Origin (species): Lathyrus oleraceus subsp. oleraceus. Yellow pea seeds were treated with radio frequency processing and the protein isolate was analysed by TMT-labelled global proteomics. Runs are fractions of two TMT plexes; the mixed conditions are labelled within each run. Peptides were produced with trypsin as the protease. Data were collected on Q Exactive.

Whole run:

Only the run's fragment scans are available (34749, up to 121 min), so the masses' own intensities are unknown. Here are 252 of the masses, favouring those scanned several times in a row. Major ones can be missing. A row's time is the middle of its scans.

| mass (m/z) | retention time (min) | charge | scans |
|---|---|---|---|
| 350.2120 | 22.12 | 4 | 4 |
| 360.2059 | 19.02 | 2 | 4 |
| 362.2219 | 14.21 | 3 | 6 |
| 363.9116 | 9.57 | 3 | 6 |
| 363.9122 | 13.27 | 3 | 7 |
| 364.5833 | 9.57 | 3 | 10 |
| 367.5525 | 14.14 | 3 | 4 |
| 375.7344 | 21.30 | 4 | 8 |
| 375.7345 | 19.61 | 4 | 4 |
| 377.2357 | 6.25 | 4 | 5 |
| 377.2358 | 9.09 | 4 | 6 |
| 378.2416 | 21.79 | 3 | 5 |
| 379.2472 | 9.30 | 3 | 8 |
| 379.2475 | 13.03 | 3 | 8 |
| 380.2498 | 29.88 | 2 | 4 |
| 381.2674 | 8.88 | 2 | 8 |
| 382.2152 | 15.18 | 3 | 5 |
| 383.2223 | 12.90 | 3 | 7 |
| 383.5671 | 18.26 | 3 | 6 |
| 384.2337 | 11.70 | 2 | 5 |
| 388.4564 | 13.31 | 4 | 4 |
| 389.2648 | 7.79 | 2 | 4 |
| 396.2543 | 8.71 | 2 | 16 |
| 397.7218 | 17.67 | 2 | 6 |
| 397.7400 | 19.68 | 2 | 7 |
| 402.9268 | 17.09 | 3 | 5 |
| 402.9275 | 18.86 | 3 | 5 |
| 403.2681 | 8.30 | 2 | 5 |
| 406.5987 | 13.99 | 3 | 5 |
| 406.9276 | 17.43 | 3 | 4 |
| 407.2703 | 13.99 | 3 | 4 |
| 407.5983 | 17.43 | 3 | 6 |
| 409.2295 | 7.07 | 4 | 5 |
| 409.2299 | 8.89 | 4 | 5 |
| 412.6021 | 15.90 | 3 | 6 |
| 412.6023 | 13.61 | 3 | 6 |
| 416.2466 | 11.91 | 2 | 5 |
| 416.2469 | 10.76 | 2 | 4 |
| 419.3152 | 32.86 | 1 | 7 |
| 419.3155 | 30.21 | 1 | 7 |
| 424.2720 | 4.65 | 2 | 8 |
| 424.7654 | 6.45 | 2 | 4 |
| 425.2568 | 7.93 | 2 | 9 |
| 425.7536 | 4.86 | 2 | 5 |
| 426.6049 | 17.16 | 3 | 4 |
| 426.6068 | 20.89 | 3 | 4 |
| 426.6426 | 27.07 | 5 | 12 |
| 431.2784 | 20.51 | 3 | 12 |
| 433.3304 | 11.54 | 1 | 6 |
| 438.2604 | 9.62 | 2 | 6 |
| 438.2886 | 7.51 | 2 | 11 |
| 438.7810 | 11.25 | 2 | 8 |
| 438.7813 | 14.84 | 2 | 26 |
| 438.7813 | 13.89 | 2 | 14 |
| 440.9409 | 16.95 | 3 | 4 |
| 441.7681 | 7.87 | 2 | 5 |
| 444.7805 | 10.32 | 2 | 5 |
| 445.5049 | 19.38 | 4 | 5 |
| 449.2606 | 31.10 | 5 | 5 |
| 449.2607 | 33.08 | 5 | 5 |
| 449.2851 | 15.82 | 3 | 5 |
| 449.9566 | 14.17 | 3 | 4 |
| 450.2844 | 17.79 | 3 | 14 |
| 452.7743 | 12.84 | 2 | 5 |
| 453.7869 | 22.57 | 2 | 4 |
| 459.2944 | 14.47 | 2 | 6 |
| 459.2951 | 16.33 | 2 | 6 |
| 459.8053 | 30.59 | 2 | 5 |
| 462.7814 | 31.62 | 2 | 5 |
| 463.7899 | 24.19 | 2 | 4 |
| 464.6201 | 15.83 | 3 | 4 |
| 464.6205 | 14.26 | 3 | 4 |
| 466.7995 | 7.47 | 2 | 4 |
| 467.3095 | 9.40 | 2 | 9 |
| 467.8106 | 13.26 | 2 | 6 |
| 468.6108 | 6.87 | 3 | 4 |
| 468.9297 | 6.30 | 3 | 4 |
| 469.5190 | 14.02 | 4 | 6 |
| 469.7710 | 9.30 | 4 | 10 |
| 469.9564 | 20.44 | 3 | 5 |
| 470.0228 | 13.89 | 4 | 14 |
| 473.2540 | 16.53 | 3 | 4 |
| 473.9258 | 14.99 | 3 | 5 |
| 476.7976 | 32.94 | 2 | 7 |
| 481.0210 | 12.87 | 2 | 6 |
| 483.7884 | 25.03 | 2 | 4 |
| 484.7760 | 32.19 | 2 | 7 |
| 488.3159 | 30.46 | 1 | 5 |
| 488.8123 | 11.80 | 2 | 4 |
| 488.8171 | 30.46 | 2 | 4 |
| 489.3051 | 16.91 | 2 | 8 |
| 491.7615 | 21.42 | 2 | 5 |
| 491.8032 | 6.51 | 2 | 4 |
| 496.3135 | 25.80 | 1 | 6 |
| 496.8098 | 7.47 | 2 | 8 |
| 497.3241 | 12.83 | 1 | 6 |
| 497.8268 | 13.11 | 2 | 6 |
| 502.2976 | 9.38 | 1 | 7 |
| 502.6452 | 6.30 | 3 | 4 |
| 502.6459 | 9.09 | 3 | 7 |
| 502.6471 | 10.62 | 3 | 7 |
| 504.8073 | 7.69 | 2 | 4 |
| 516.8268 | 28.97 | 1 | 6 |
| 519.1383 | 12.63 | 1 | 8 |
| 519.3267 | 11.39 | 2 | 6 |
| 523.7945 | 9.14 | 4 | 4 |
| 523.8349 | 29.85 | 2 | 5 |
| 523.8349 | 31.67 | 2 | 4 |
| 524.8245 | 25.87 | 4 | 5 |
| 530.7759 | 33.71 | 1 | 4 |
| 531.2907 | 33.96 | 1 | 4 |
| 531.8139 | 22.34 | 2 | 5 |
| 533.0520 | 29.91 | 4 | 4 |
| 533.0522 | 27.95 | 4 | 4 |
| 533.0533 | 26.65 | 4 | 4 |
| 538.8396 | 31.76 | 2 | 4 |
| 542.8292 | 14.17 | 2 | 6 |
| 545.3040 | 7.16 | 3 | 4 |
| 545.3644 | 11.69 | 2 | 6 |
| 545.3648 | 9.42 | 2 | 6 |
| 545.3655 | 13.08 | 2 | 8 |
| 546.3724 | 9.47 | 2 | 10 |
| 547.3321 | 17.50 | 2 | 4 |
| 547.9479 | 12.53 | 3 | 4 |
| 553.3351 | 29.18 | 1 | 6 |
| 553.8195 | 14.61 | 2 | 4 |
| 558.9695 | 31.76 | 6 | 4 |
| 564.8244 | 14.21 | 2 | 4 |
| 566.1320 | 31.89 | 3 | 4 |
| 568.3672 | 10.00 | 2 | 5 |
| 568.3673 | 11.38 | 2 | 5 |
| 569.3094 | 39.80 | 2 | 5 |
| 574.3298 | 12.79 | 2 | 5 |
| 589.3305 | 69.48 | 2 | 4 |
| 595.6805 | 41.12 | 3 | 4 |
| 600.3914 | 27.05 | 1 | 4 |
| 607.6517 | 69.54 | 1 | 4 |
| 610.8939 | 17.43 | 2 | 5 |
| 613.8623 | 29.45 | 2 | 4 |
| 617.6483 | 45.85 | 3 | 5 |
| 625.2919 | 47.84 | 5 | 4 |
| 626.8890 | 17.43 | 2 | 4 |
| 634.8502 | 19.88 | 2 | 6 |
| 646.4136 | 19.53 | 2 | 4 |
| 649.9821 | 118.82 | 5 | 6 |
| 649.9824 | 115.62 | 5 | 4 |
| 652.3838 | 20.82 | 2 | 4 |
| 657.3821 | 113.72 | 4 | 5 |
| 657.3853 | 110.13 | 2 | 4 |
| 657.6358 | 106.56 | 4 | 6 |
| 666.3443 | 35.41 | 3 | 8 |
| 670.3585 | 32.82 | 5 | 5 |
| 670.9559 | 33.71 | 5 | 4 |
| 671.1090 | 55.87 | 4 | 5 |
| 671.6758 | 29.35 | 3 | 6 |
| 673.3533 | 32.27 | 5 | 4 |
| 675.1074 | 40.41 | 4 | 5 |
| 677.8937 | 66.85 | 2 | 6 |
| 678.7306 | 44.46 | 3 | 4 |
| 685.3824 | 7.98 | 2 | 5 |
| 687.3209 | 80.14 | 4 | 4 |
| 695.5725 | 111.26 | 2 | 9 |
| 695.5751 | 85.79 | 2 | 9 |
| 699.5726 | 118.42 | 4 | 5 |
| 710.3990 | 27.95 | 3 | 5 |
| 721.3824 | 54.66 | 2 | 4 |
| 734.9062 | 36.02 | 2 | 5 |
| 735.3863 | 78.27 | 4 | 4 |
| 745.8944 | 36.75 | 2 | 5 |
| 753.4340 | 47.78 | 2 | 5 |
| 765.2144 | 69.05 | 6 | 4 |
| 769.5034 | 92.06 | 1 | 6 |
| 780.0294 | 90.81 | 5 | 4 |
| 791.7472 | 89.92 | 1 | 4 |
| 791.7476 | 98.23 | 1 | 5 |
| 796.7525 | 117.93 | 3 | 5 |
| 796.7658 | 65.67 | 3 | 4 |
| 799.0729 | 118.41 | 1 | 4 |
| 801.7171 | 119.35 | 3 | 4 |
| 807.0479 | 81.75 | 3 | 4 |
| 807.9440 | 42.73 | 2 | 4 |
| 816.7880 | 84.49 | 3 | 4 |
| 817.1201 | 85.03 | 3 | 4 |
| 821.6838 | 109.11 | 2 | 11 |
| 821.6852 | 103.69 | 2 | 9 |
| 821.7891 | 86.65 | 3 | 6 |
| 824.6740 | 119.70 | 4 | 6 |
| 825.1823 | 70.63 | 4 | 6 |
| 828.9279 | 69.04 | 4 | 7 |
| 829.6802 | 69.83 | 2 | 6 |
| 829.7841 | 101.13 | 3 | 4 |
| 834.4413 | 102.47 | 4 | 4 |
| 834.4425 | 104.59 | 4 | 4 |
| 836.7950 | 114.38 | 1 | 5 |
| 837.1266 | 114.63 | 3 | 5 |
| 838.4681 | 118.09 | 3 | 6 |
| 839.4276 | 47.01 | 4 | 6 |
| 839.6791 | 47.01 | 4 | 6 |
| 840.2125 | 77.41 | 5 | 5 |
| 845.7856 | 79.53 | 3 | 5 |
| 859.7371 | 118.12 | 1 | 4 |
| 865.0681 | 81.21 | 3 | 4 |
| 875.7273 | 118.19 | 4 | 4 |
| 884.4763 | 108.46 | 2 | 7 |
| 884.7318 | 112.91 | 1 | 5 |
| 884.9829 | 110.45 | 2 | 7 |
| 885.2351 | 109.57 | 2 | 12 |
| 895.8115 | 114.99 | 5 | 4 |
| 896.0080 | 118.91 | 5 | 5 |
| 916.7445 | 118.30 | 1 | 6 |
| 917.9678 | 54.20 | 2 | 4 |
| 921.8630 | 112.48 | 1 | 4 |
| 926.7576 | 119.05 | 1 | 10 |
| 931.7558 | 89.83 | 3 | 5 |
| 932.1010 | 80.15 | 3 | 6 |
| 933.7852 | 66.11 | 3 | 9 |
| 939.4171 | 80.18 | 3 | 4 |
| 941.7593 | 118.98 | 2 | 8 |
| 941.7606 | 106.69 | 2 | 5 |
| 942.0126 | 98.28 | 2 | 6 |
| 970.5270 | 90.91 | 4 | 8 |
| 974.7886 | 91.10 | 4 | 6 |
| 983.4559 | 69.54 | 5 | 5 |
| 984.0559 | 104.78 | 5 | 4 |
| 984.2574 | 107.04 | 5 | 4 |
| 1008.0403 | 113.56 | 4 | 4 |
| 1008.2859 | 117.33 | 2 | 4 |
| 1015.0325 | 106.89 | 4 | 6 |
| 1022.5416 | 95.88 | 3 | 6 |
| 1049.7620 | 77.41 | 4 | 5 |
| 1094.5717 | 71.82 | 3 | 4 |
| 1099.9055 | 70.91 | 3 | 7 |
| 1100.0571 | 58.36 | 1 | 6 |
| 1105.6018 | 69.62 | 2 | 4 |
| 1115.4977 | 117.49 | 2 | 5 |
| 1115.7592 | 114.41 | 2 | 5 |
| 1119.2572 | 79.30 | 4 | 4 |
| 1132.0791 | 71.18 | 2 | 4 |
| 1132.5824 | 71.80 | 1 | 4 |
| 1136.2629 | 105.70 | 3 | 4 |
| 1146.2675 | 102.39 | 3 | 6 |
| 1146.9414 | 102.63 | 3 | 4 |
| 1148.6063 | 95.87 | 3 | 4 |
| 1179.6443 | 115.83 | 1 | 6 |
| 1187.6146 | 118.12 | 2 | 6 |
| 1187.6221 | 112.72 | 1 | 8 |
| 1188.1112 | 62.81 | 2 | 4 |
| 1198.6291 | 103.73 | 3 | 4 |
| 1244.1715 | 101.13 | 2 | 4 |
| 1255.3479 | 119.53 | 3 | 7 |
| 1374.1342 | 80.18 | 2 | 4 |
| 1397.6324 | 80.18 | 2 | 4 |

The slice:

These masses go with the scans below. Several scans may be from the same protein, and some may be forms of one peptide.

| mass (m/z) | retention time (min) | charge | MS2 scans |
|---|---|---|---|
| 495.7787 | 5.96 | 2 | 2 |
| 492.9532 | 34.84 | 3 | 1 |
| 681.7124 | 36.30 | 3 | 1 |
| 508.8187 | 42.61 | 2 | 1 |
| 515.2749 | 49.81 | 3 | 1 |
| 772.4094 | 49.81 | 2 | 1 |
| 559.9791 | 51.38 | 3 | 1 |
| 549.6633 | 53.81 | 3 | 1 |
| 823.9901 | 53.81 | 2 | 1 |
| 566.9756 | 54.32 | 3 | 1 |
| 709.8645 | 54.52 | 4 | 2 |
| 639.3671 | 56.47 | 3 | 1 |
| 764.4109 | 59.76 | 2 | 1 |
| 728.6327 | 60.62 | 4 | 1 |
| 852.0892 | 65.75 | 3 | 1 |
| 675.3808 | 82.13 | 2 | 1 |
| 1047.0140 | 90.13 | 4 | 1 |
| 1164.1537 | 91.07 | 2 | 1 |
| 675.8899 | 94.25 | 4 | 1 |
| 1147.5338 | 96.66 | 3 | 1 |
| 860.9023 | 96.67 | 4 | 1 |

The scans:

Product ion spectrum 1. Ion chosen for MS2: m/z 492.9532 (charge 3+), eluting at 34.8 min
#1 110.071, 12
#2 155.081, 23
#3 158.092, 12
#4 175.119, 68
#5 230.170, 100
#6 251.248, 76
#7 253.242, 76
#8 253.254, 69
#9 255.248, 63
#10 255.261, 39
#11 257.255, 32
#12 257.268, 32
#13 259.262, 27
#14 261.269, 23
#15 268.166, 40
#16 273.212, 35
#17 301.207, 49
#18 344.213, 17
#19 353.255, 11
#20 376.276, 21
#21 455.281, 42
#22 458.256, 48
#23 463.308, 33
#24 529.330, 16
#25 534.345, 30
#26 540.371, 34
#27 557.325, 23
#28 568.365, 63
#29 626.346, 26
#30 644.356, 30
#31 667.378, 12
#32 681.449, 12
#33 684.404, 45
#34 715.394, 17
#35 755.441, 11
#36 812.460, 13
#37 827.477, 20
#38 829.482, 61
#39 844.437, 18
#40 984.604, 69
Peak annotations:
- y1, 376.276
- y2, 463.308
- y3, 534.345
- b1, 344.213
- b2, 458.256
- b3, 557.325
- b4, 644.356
- b5, 715.394
- b6, 844.437
- b4-H2O, 626.346
- a3, 529.330
- tag ion, 230.170
Top candidate: [TMT6plex]-NNVSAEVASK[TMT6plex] (99%)
Likely interfering peptide: [TMT6plex]-APGIIER, charge 2, m/z 492.81; its peaks: y1 175.119, b3 455.281, b4 568.365, b5 681.449, y6 684.404

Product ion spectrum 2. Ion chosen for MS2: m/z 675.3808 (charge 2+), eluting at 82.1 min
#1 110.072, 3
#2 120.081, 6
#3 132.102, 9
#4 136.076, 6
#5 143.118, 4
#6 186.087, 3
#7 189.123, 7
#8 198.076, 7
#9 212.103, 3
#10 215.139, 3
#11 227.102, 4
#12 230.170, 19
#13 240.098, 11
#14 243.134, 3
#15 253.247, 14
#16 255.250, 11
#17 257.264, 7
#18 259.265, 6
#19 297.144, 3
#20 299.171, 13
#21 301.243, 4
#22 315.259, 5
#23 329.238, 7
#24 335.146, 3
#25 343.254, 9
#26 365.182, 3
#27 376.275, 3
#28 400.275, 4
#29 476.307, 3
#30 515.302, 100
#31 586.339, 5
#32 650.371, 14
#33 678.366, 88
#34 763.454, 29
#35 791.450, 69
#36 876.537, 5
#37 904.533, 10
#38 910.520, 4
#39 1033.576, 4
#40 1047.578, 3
Peak annotations:
- y1, 132.102
- y2, 189.123
- b1, 343.254
- b2, 400.275
- b3, 515.302
- b4, 678.366
- b5, 791.450
- b6, 904.533
- b7, 1033.576
- y3-H2O, 299.171
- a1, 315.259
- a4, 650.371
- a5, 763.454
- a6, 876.537
- internal QG, 186.087
- internal IE-CO, 215.139
- internal IE, 243.134
- imm. Y, 136.076
- tag ion, 230.170
Top candidate: [TMT6plex]-LGDYLIEQGL (99%)

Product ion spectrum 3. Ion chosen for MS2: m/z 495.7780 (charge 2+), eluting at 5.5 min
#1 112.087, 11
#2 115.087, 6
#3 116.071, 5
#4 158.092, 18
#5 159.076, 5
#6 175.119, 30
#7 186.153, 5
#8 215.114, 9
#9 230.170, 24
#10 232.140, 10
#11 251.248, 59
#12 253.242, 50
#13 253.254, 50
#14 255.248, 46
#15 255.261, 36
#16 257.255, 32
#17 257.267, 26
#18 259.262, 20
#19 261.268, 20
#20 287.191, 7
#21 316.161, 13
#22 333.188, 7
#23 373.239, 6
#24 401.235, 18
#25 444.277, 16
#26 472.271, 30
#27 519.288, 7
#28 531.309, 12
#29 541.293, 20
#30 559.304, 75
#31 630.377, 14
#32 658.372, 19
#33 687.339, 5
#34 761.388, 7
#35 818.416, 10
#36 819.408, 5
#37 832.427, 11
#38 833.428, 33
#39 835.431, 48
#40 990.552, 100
Peak annotations:
- y1, 175.119
- y2, 232.140
- y3, 333.188
- y5, 519.288
- b1, 287.191
- b2, 401.235
- b3, 472.271
- b4, 559.304
- b5, 658.372
- y1-NH3, 158.092
- y2-NH3, 215.114
- y3-NH3, 316.161
- y7-NH3, 687.339
- b4-H2O, 541.293
- a2, 373.239
- a3, 444.277
- a4, 531.309
- a5, 630.377
- prec, 990.552
- imm. R-NH3, 112.087
- tag ion, 230.170
Top candidate: [TMT6plex]-GNASVTGR (90%)

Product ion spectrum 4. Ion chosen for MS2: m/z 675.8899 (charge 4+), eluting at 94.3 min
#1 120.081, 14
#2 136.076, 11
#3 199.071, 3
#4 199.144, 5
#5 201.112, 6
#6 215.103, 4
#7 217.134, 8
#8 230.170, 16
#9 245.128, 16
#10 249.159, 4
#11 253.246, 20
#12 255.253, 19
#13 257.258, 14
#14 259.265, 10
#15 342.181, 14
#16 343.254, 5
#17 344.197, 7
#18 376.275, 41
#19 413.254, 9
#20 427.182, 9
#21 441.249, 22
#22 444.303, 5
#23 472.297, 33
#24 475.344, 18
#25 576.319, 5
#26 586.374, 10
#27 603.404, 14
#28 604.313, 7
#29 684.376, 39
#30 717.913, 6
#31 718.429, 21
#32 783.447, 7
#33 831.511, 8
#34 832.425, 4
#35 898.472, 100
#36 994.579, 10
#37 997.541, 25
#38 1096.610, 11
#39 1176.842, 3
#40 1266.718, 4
Peak annotations:
- y1, 376.275
- y2, 475.344
- y3, 603.404
- y4, 718.429
- y5, 831.511
- y6, 994.579
- y10^2, 717.913
- b1, 343.254
- b2, 472.297
- b4, 684.376
- b5, 783.447
- b6, 898.472
- b7, 997.541
- b8, 1096.610
- b10, 1266.718
- y3-NH3, 586.374
- a2, 444.303
- internal VV, 199.144
- internal DV, 215.103
- internal PF-CO, 217.134
- internal PF, 245.128
- internal PPF, 342.181
- internal PFV, 344.197
- internal PDVD, 427.182
- internal PPFV, 441.249
- internal PPFVY, 604.313
- imm. F, 120.081
- imm. Y, 136.076
- tag ion, 230.170
Top candidate: [TMT6plex]-LEPDVDVVVAPPFVYIDQVK[TMT6plex] (99%)

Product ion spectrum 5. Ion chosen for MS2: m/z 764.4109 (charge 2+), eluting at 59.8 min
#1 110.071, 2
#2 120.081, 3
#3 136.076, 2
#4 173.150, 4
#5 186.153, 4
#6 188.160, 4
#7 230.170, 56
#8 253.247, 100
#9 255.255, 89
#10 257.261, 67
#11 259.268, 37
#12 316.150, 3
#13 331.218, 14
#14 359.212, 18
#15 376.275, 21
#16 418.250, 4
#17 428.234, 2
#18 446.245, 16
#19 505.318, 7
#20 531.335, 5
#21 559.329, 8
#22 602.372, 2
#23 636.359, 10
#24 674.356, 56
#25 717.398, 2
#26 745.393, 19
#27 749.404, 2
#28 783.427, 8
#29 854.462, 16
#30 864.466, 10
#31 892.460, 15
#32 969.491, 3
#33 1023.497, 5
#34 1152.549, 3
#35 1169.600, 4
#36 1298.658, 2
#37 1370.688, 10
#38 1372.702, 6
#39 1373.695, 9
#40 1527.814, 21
Peak annotations:
- y1, 376.275
- y2, 505.318
- y3, 636.359
- y4, 783.427
- y5, 854.462
- y6, 969.491
- y8, 1169.600
- b1, 359.212
- b2, 446.245
- b3, 559.329
- b4, 674.356
- b5, 745.393
- b6, 892.460
- b7, 1023.497
- b8, 1152.549
- b2-H2O, 428.234
- a1, 331.218
- a2, 418.250
- a3, 531.335
- a5, 717.398
- a6, 864.466
- prec, 1527.814
- internal SLD, 316.150
- imm. F, 120.081
- tag ion, 230.170
Top candidate: [TMT6plex]-ESLDAFMEK[TMT6plex] (99%)

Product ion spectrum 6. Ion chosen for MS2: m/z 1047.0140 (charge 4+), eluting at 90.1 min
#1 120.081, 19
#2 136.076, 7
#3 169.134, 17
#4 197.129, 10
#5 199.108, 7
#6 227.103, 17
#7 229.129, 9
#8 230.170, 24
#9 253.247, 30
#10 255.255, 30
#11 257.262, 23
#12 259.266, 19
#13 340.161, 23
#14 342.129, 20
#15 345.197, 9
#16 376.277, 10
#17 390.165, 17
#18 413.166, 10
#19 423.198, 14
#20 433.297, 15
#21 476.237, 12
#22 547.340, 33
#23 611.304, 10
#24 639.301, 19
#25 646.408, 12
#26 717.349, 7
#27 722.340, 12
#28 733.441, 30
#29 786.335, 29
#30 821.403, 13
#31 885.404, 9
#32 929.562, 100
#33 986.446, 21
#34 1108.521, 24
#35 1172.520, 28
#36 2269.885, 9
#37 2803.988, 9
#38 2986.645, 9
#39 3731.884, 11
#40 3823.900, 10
Peak annotations:
- y1, 376.277
- y2, 433.297
- y3, 547.340
- y4, 646.408
- y5, 733.441
- y7, 929.562
- b1, 345.197
- b2, 476.237
- b3, 639.301
- b4, 786.335
- b5, 885.404
- b6, 986.446
- b8, 1172.520
- b4-CH4SO, 722.340
- b5-CH4SO, 821.403
- b8-CH4SO, 1108.521
- a3, 611.304
- internal PV-CO, 169.134
- internal PV, 197.129
- internal PE-CO, 199.108
- internal PE, 227.103
- internal PNQ, 340.161
- internal DPE, 342.129
- internal PEY, 390.165
- internal ADPE, 413.166
- internal PEYVEV, 717.349
- imm. F, 120.081
- imm. Y, 136.076
- tag ion, 230.170
Top candidate: [TMT6plex]-DMYM[Oxidation]VTADPEDAPNQPEYVEVGFELGIPVSVNGK[TMT6plex] (90%)

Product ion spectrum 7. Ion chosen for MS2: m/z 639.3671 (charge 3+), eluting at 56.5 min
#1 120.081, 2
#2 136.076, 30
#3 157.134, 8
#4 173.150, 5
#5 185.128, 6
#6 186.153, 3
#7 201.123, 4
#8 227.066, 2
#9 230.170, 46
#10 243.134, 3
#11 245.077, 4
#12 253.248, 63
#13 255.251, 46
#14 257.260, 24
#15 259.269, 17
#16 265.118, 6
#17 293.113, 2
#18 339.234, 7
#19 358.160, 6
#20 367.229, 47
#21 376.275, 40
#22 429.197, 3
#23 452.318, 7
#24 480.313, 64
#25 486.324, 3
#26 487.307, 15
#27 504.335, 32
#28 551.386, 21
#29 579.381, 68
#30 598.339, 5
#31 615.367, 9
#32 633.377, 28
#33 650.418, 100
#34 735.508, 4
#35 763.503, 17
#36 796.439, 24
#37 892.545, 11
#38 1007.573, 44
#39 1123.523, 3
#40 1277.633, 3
Peak annotations:
- y1, 376.275
- y2, 504.335
- y3, 633.377
- y4, 796.439
- b1, 367.229
- b2, 480.313
- b3, 579.381
- b4, 650.418
- b5, 763.503
- b6, 892.545
- b7, 1007.573
- y2-H2O, 486.324
- y2-NH3, 487.307
- y3-H2O, 615.367
- a1, 339.234
- a2, 452.318
- a3, 551.386
- a5, 735.508
- internal AL-CO, 157.134
- internal AL, 185.128
- internal ED-H2O, 227.066
- internal LE, 243.134
- internal ED, 245.077
- internal YE-CO, 265.118
- internal YE, 293.113
- internal LED, 358.160
- internal ALED, 429.197
- imm. Y, 136.076
- tag ion, 230.170
Top candidate: [TMT6plex]-HLVALEDIYEQK[TMT6plex] (99%)

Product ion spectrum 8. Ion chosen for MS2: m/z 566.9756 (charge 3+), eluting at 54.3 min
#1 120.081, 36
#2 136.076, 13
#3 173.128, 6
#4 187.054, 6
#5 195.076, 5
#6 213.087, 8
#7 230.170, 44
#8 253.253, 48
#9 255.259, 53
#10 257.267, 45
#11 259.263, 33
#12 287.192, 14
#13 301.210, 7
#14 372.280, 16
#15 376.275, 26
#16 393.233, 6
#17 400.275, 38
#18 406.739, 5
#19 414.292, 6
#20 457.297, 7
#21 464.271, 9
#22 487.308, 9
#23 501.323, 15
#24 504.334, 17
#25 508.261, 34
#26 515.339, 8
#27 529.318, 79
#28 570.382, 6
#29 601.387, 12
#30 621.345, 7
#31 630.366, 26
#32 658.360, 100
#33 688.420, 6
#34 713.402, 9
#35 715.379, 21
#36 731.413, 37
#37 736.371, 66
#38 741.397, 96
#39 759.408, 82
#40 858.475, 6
Peak annotations:
- y1, 376.275
- y2, 504.334
- y3, 601.387
- y4, 688.420
- b1, 393.233
- b2, 508.261
- b3, 621.345
- b4, 736.371
- y2-NH3, 487.308
- imm. F, 120.081
- imm. Y, 136.076
- tag ion, 230.170
Top candidate: [TMT6plex]-YDLDFQSPQK[TMT6plex] (99%)

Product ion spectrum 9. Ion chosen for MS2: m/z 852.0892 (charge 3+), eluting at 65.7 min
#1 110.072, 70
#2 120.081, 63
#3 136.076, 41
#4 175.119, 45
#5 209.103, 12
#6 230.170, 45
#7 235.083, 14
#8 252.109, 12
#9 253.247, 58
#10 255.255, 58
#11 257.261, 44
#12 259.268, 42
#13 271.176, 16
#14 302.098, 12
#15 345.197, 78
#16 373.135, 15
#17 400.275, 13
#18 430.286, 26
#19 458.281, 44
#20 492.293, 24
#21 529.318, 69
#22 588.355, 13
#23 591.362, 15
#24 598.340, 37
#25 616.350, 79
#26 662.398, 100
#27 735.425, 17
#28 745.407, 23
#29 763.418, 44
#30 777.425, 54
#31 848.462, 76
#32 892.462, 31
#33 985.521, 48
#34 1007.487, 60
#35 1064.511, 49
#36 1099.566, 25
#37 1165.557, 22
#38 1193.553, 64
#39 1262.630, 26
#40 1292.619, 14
Peak annotations:
- y1, 175.119
- y4, 492.293
- y5, 591.362
- y6, 662.398
- y7, 777.425
- y8, 848.462
- y9, 985.521
- y10, 1099.566
- y11, 1262.630
- b1, 345.197
- b2, 458.281
- b3, 529.318
- b4, 616.350
- b5, 763.418
- b6, 892.462
- b7, 1007.487
- b8, 1064.511
- b9, 1193.553
- b10, 1292.619
- y2-NH3, 271.176
- b4-H2O, 598.340
- b5-H2O, 745.407
- a2, 430.286
- a4, 588.355
- a5, 735.425
- a9, 1165.557
- internal HA, 209.103
- internal NH, 252.109
- internal EDG, 302.098
- imm. H, 110.072
- imm. F, 120.081
- imm. Y, 136.076
- tag ion, 230.170
Top candidate: [TMT6plex]-DIASFEDGEVYNHADAVGFIR (99%)

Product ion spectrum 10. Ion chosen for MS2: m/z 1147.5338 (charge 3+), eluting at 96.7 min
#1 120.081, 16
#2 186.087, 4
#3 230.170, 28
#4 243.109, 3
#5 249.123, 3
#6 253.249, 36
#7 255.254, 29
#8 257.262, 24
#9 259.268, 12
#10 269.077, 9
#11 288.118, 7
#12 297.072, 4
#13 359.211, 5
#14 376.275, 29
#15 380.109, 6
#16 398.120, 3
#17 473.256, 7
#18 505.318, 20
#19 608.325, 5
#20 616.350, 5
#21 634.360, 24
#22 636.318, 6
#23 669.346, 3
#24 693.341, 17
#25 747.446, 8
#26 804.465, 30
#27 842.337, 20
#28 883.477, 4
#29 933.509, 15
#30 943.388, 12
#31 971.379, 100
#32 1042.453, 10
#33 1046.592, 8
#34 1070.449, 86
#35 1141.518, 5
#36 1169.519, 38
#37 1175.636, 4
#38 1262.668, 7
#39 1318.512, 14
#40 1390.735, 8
Peak annotations:
- y1, 376.275
- y2, 505.318
- y3, 634.360
- y4, 747.446
- y5, 804.465
- y6, 933.509
- y7, 1046.592
- y8, 1175.636
- y9, 1262.668
- y11, 1390.735
- b1, 359.211
- b2, 473.256
- b3, 636.318
- b4, 693.341
- b5, 842.337
- b6, 971.379
- b7, 1070.449
- b8, 1169.519
- b9, 1318.512
- y3-H2O, 616.350
- a3, 608.325
- a6, 943.388
- a7, 1042.453
- prec-H2O^3, 1141.518
- internal GQ, 186.087
- internal GQG, 243.109
- internal FT, 249.123
- internal C[+45.9877]F-CO, 269.077
- internal TAD, 288.118
- internal C[+45.9877]F, 297.072
- internal C[+45.9877]FT-H2O, 380.109
- internal C[+45.9877]FT, 398.120
- imm. F, 120.081
- tag ion, 230.170
Top candidate: [+229.1629]-ENYGC[+45.9877]EVVC[+45.9877]FTADLGQGASELEGLEEK[+229.1629] (90%)

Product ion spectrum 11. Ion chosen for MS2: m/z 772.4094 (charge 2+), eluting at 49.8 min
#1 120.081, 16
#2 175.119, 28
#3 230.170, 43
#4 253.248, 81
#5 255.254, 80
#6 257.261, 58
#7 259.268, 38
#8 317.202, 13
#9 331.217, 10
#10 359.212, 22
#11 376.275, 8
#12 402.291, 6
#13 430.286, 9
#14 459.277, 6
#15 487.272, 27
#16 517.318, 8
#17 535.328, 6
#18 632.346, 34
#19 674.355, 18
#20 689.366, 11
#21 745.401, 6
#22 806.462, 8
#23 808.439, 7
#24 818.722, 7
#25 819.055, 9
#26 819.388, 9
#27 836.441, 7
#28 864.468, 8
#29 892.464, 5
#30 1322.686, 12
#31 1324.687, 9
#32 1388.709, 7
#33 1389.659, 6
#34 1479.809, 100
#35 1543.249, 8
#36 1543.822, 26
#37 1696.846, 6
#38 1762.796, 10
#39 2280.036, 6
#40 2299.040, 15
Against scan 5, the neutral mass is about 16.00 Da heavier. The peaks in common include that scan's b1, b4, b6 and y1.
Peak annotations:
- y1, 376.275
- b1, 359.212
- b4, 674.355
- b6, 892.464
- y5-CH4SO, 806.462
- a1, 331.217
- a6, 864.468
- imm. F, 120.081
- tag ion, 230.170
Top candidate: [TMT6plex]-ESLDAFM[Oxidation]EK[TMT6plex] (90%)

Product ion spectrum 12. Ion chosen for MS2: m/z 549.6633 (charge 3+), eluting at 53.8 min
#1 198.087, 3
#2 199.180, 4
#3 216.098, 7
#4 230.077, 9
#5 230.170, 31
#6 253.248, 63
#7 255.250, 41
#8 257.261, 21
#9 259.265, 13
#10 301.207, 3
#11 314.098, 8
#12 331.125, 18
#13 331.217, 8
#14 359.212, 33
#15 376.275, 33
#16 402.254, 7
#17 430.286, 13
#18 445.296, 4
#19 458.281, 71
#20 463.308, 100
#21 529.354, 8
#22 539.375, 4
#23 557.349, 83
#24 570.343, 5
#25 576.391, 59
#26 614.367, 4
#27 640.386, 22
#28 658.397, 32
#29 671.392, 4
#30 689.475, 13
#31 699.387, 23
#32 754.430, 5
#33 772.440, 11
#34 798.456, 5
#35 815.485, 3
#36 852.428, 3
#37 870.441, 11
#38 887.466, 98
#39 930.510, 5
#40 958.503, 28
Peak annotations:
- y1, 376.275
- y2, 463.308
- y3, 576.391
- y4, 689.475
- b1, 359.212
- b2, 458.281
- b3, 557.349
- b4, 658.397
- b5, 772.440
- b6, 887.466
- b7, 958.503
- y2-H2O, 445.296
- b4-H2O, 640.386
- b5-H2O, 754.430
- b6-NH3, 870.441
- a1, 331.217
- a2, 430.286
- a3, 529.354
- a7, 930.510
- internal TN-H2O, 198.087
- internal TN, 216.098
- internal ND, 230.077
- internal TND, 331.125
- tag ion, 230.170
Top candidate: [TMT6plex]-EVVTNDALLSK[TMT6plex] (99%)

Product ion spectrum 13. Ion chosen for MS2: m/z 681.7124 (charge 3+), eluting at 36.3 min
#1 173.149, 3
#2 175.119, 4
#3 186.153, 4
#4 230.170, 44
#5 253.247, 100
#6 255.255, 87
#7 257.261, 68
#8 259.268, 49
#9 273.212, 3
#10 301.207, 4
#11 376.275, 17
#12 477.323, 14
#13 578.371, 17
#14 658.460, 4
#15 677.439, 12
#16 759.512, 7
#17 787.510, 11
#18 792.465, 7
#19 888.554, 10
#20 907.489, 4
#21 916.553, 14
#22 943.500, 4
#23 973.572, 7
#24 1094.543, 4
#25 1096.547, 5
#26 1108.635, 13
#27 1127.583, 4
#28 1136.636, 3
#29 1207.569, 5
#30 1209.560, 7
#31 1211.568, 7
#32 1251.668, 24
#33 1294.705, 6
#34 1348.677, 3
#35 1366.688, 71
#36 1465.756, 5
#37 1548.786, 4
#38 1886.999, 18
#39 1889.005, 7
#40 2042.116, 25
Peak annotations:
- y1, 376.275
- y2, 477.323
- y3, 578.371
- y4, 677.439
- y5, 792.465
- y6, 907.489
- y8, 1127.583
- b1, 301.207
- b2, 658.460
- b3, 787.510
- b4, 916.553
- b5, 973.572
- b6, 1136.636
- b7, 1251.668
- b8, 1366.688
- b9, 1465.756
- b8-H2O, 1348.677
- b10-H2O, 1548.786
- a1, 273.212
- a3, 759.512
- a4, 888.554
- a6, 1108.635
- tag ion, 230.170
Top candidate: [TMT6plex]-AK[TMT6plex]EEGYDDVTTK[TMT6plex] (99%)

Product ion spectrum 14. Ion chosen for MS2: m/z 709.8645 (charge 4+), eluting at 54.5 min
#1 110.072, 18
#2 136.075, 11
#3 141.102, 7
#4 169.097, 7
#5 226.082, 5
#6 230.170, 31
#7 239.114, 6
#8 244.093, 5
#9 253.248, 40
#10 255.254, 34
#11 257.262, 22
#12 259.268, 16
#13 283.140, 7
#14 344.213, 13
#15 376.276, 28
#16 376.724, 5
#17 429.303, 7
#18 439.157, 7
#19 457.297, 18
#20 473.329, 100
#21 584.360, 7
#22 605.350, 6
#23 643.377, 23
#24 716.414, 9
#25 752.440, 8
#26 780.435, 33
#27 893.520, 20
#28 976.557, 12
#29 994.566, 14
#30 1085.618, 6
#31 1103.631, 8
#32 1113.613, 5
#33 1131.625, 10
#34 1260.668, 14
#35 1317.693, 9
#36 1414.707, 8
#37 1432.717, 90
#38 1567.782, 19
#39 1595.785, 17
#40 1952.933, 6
Peak annotations:
- y1, 376.276
- y2, 473.329
- y4, 716.414
- b1, 344.213
- b2, 457.297
- b3, 643.377
- b4, 780.435
- b5, 893.520
- b6, 994.566
- b7, 1131.625
- b8, 1260.668
- b9, 1317.693
- b10, 1432.717
- b11, 1595.785
- b14, 1952.933
- y3-H2O, 584.360
- b6-H2O, 976.557
- b7-H2O, 1113.613
- b10-H2O, 1414.707
- a2, 429.303
- a4, 752.440
- a7, 1103.631
- a11, 1567.782
- internal PA-CO, 141.102
- internal PA, 169.097
- internal NE-H2O, 226.082
- internal TH, 239.114
- internal NE, 244.093
- internal PAN, 283.140
- internal HEGD, 439.157
- imm. H, 110.072
- imm. Y, 136.075
- tag ion, 230.170
Top candidate: [TMT6plex]-NIWHLTHEGDYLEDPANEPK[TMT6plex] (99%)

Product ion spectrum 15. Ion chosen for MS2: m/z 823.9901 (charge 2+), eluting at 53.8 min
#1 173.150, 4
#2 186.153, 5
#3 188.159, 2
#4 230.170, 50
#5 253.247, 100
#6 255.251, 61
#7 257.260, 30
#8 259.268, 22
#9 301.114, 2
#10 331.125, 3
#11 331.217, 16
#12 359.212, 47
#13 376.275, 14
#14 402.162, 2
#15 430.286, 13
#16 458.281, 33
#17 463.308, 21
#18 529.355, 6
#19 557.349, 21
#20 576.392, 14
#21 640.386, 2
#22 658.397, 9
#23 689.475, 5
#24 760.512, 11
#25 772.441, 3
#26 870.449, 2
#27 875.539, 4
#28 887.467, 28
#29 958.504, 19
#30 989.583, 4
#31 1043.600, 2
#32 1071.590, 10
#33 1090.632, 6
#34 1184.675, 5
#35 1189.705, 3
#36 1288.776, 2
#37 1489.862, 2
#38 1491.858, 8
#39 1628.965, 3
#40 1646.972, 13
Same neutral mass as scan 12, at another charge and at about the same time. Recurring here: scan 12's b4, b5, b6, b7, y1, y2, y3 and y4.
Peak annotations:
- y1, 376.275
- y2, 463.308
- y3, 576.392
- y4, 689.475
- y5, 760.512
- y6, 875.539
- y7, 989.583
- y8, 1090.632
- y9, 1189.705
- y10, 1288.776
- b1, 359.212
- b2, 458.281
- b3, 557.349
- b4, 658.397
- b5, 772.441
- b6, 887.467
- b7, 958.504
- b8, 1071.590
- b9, 1184.675
- b4-H2O, 640.386
- a1, 331.217
- a2, 430.286
- a3, 529.355
- a8, 1043.600
- prec, 1646.972
- internal NDA, 301.114
- internal TND, 331.125
- internal TNDA, 402.162
- tag ion, 230.170
Top candidate: [TMT6plex]-EVVTNDALLSK[TMT6plex] (99%)

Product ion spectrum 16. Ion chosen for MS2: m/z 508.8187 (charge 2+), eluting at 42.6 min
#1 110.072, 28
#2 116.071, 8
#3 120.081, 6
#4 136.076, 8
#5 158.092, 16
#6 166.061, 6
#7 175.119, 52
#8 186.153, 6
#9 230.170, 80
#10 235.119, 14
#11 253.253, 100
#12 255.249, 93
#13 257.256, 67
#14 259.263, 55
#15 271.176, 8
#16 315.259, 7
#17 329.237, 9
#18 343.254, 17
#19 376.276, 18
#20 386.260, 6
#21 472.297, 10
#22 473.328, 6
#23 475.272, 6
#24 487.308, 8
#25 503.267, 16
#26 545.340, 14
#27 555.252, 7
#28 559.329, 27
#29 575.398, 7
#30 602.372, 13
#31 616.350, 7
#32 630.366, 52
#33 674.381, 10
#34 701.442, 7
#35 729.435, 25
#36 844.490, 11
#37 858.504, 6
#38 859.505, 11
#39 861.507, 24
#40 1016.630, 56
Peak annotations:
- y1, 175.119
- y5, 545.340
- y6, 674.381
- b1, 343.254
- b2, 472.297
- b3, 559.329
- b4, 630.366
- b5, 729.435
- y1-NH3, 158.092
- y2-NH3, 271.176
- a1, 315.259
- a4, 602.372
- a5, 701.442
- prec, 1016.630
- tag ion, 230.170
Top candidate: [TMT6plex]-LESAVLR (99%)

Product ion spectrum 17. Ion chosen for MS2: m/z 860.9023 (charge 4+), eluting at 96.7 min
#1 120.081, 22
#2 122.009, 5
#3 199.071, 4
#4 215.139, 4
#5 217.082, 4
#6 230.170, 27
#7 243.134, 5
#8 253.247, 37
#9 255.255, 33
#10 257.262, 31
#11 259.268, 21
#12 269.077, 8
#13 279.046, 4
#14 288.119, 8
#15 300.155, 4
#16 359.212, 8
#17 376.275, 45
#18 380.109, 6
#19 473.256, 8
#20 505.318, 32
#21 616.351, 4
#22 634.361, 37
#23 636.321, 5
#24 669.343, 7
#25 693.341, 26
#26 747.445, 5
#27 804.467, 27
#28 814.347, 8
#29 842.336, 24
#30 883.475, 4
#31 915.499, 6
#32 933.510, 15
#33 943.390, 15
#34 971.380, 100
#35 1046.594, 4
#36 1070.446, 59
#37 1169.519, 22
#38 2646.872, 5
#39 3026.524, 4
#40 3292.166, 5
The same neutral mass as scan 10, at another charge and at about the same time. Shared peaks include that scan's b8, y1, y2, y3, y4, y5, y6 and y7.
Peak annotations:
- y1, 376.275
- y2, 505.318
- y3, 634.361
- y4, 747.445
- y5, 804.467
- y6, 933.510
- y7, 1046.594
- b1, 359.212
- b2, 473.256
- b3, 636.321
- b4, 693.341
- b5, 842.336
- b6, 971.380
- b7, 1070.446
- b8, 1169.519
- y3-H2O, 616.351
- y6-H2O, 915.499
- a5, 814.347
- a6, 943.390
- internal SE-H2O, 199.071
- internal EL-CO, 215.139
- internal SE, 217.082
- internal EL, 243.134
- internal C[+45.9877]E, 279.046
- internal TAD, 288.119
- internal ADL, 300.155
- imm. F, 120.081
- tag ion, 230.170
Top candidate: [+229.1629]-ENYGC[+45.9877]EVVC[+45.9877]FTADLGQGASELEGLEEK[+229.1629] (90%)

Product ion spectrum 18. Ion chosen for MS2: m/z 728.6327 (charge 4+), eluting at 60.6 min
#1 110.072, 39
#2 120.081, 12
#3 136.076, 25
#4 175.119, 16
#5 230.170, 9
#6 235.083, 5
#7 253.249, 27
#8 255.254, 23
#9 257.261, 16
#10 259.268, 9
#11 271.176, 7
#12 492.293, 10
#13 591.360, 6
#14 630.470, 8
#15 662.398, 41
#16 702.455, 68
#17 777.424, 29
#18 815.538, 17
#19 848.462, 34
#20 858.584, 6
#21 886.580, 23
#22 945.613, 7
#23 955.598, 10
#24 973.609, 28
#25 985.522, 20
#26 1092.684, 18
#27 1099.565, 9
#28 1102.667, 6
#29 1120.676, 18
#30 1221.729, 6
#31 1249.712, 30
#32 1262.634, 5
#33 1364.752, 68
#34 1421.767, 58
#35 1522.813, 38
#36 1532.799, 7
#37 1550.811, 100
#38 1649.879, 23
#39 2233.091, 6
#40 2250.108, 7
Against scan 9, this peptide measures about 357.26 Da heavier. The peaks in common include scan 9's y4, y5, y6, y7, y8, y9, y10 and y11. Shifted by that mass: scan 9's b1 to 702.455 (b2 here), b2 to 815.538 (b3 here), b3 to 886.580 (b4 here), b4 to 973.609 (b5 here), b5 to 1120.676 (b6 here).
Peak annotations:
- y1, 175.119
- y4, 492.293
- y5, 591.360
- y6, 662.398
- y7, 777.424
- y8, 848.462
- y9, 985.522
- y10, 1099.565
- y11, 1262.634
- b2, 702.455
- b3, 815.538
- b4, 886.580
- b5, 973.609
- b6, 1120.676
- b7, 1249.712
- b8, 1364.752
- b9, 1421.767
- b10, 1550.811
- b11, 1649.879
- b16, 2250.108
- y2-NH3, 271.176
- b5-H2O, 955.598
- b6-H2O, 1102.667
- b10-H2O, 1532.799
- b16-NH3, 2233.091
- a4, 858.584
- a5, 945.613
- a6, 1092.684
- a7, 1221.729
- a10, 1522.813
- imm. H, 110.072
- imm. F, 120.081
- imm. Y, 136.076
- tag ion, 230.170
Top candidate: [TMT6plex]-K[TMT6plex]DIASFEDGEVYNHADAVGFIR (99%)

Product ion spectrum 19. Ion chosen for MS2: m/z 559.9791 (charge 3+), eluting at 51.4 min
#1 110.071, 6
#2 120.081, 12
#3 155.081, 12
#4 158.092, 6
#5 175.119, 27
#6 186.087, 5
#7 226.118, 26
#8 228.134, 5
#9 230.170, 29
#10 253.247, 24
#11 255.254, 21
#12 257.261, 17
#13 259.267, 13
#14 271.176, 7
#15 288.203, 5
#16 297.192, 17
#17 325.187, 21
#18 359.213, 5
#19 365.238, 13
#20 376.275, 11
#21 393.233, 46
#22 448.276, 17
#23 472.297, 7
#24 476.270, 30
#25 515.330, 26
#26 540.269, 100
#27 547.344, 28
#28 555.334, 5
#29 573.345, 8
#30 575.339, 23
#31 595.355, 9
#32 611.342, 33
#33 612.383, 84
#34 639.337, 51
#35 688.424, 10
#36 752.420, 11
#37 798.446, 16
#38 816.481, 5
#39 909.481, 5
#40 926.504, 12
Peak annotations:
- y1, 175.119
- y2, 288.203
- y5, 515.330
- y6, 612.383
- y8, 798.446
- y9, 926.504
- b1, 393.233
- b2, 540.269
- b3, 639.337
- b4, 752.420
- y1-NH3, 158.092
- y2-NH3, 271.176
- y6-NH3, 595.355
- y9-NH3, 909.481
- b2-CH4SO, 476.270
- b3-CH4SO, 575.339
- b4-CH4SO, 688.424
- b5-CH4SO, 816.481
- a1, 365.238
- a3, 611.342
- internal PG, 155.081
- internal QG, 186.087
- internal PGA, 226.118
- internal GAV, 228.134
- internal PGAV, 325.187
- tag ion, 230.170
Top candidate: [TMT6plex]-YM[Oxidation]VIQGEPGAVIR (99%)

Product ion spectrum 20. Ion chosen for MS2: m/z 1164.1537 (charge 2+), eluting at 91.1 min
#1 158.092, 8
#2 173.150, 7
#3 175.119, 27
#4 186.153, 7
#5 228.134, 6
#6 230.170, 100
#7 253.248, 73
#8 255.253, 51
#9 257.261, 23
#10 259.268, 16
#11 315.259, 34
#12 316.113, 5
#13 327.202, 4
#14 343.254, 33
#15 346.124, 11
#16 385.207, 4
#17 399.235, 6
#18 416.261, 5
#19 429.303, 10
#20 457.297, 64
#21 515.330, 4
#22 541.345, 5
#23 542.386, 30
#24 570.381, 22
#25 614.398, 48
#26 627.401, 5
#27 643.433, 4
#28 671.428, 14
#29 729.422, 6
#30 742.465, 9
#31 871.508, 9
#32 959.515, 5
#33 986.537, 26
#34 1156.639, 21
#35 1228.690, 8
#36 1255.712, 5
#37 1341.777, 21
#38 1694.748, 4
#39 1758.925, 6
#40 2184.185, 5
Peak annotations:
- y1, 175.119
- y3, 416.261
- y4, 515.330
- y5, 614.398
- y6, 729.422
- y8, 959.515
- y11, 1228.690
- y12, 1341.777
- b1, 343.254
- b2, 457.297
- b3, 570.381
- b4, 671.428
- b5, 742.465
- b6, 871.508
- b7, 986.537
- b9, 1156.639
- b10, 1255.712
- y1-NH3, 158.092
- y3-NH3, 399.235
- a1, 315.259
- a2, 429.303
- a3, 542.386
- a4, 643.433
- internal NI, 228.134
- internal AED, 316.113
- internal VVQ, 327.202
- internal TED, 346.124
- internal DLGV, 385.207
- tag ion, 230.170
Top candidate: [TMT6plex]-INITAEDLGVITEDVVQLR (99%)

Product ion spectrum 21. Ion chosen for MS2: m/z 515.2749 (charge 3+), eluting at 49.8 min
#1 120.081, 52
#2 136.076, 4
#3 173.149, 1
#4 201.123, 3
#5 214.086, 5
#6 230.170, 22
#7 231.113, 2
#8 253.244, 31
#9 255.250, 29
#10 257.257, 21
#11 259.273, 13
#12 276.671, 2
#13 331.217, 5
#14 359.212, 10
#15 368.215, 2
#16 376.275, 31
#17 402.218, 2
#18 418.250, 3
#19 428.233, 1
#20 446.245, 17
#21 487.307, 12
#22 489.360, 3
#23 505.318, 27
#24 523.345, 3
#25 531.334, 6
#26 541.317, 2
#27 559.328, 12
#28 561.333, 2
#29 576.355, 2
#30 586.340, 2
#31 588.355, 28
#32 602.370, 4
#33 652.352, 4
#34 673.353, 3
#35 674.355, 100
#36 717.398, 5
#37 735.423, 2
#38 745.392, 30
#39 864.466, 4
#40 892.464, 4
Same neutral mass as scan 11, at another charge and at about the same time. Shared peaks include scan 11's b1, b4, b6 and y1.
Peak annotations:
- y1, 376.275
- y2, 505.318
- y3, 652.352
- b1, 359.212
- b2, 446.245
- b3, 559.328
- b4, 674.355
- b5, 745.392
- b6, 892.464
- y2-H2O, 487.307
- y3-CH4SO, 588.355
- y4-CH4SO, 735.423
- b2-H2O, 428.233
- b3-H2O, 541.317
- a1, 331.217
- a2, 418.250
- a3, 531.334
- a5, 717.398
- a6, 864.466
- internal SL, 201.123
- imm. F, 120.081
- tag ion, 230.170
Top candidate: [TMT6plex]-ESLDAFM[Oxidation]EK[TMT6plex] (99%)

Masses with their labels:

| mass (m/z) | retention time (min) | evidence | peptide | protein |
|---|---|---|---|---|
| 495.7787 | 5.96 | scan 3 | [TMT6plex]-GNASVTGR | argininosuccinate synthase (A0A9D4WWL8) |
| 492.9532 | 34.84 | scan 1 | [TMT6plex]-NNVSAEVASK[TMT6plex] | Triosephosphate isomerase, chloroplastic (A0A9D5B0R7) |
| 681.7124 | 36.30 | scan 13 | [TMT6plex]-AK[TMT6plex]EEGYDDVTTK[TMT6plex] | Lipocalin/cytosolic fatty-acid binding domain-containing protein (A0A9D4X6Z1) |
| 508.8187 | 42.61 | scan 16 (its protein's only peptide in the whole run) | [TMT6plex]-LESAVLR | Adenylyl cyclase-associated protein (A0A9D5A099) (rests on one peptide) |
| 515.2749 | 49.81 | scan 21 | [TMT6plex]-ESLDAFM[Oxidation]EK[TMT6plex] | argininosuccinate synthase (A0A9D4WWL8) |
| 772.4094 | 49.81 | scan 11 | [TMT6plex]-ESLDAFM[Oxidation]EK[TMT6plex] | argininosuccinate synthase (A0A9D4WWL8) |
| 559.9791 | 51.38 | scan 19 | [TMT6plex]-YM[Oxidation]VIQGEPGAVIR | Profilin (A0A9D4VGF9) |
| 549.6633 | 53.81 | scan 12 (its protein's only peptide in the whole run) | [TMT6plex]-EVVTNDALLSK[TMT6plex] | 60S ribosomal protein L27 (A0A9D5BME2) (rests on one peptide) |
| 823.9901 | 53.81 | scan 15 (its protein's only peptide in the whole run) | [TMT6plex]-EVVTNDALLSK[TMT6plex] | 60S ribosomal protein L27 (A0A9D5BME2) (rests on one peptide) |
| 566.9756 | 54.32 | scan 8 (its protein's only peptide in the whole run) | [TMT6plex]-YDLDFQSPQK[TMT6plex] | phosphopyruvate hydratase (A0A9D4Y9L9) (rests on one peptide) |
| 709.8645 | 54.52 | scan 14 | [TMT6plex]-NIWHLTHEGDYLEDPANEPK[TMT6plex] | argininosuccinate synthase (A0A9D4WWL8) |
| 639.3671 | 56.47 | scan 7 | [TMT6plex]-HLVALEDIYEQK[TMT6plex] | 4-alpha-glucanotransferase (A0A9D5ABI3) |
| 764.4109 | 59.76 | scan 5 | [TMT6plex]-ESLDAFMEK[TMT6plex] | argininosuccinate synthase (A0A9D4WWL8) |
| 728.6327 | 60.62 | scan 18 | [TMT6plex]-K[TMT6plex]DIASFEDGEVYNHADAVGFIR | argininosuccinate synthase (A0A9D4WWL8) |
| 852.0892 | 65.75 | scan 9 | [TMT6plex]-DIASFEDGEVYNHADAVGFIR | argininosuccinate synthase (A0A9D4WWL8) |
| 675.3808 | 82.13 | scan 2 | [TMT6plex]-LGDYLIEQGL | Profilin (A0A9D4VGF9) |
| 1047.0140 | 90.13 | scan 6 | [TMT6plex]-DMYM[Oxidation]VTADPEDAPNQPEYVEVGFELGIPVSVNGK[TMT6plex] | argininosuccinate synthase (A0A9D4WWL8) |
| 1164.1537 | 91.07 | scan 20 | [TMT6plex]-INITAEDLGVITEDVVQLR | 4-alpha-glucanotransferase (A0A9D5ABI3) |
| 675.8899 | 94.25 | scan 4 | [TMT6plex]-LEPDVDVVVAPPFVYIDQVK[TMT6plex] | Triosephosphate isomerase, chloroplastic (A0A9D5B0R7) |
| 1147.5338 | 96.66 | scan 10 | [+229.1629]-ENYGC[+45.9877]EVVC[+45.9877]FTADLGQGASELEGLEEK[+229.1629] | argininosuccinate synthase (A0A9D4WWL8) |
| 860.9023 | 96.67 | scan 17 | [+229.1629]-ENYGC[+45.9877]EVVC[+45.9877]FTADLGQGASELEGLEEK[+229.1629] | argininosuccinate synthase (A0A9D4WWL8) |

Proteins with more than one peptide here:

- Scans 1 and 4: 2 peptides of Triosephosphate isomerase, chloroplastic (KIW84_031555, A0A9D5B0R7). These scans cover residues 89-108 and 250-259 of its 311 residues.
- Scans 2 and 19: 2 peptides of Profilin (KIW84_070526, A0A9D4VGF9). These scans cover residues 95-107 and 145-154 of its 154 residues.
- Scans 3, 5, 6, 9, 10, 11, 14, 17, 18 and 21: 7 peptides of argininosuccinate synthase (KIW84_054050, A0A9D4WWL8). These scans cover residues 104-130, 260-279, 281-314, 403-411, 427-434 and 443-464 of its 480 residues.
- Scans 7 and 20: 2 peptides of 4-alpha-glucanotransferase (KIW84_052095, A0A9D5ABI3). These scans cover residues 243-254 and 411-429 of its 572 residues.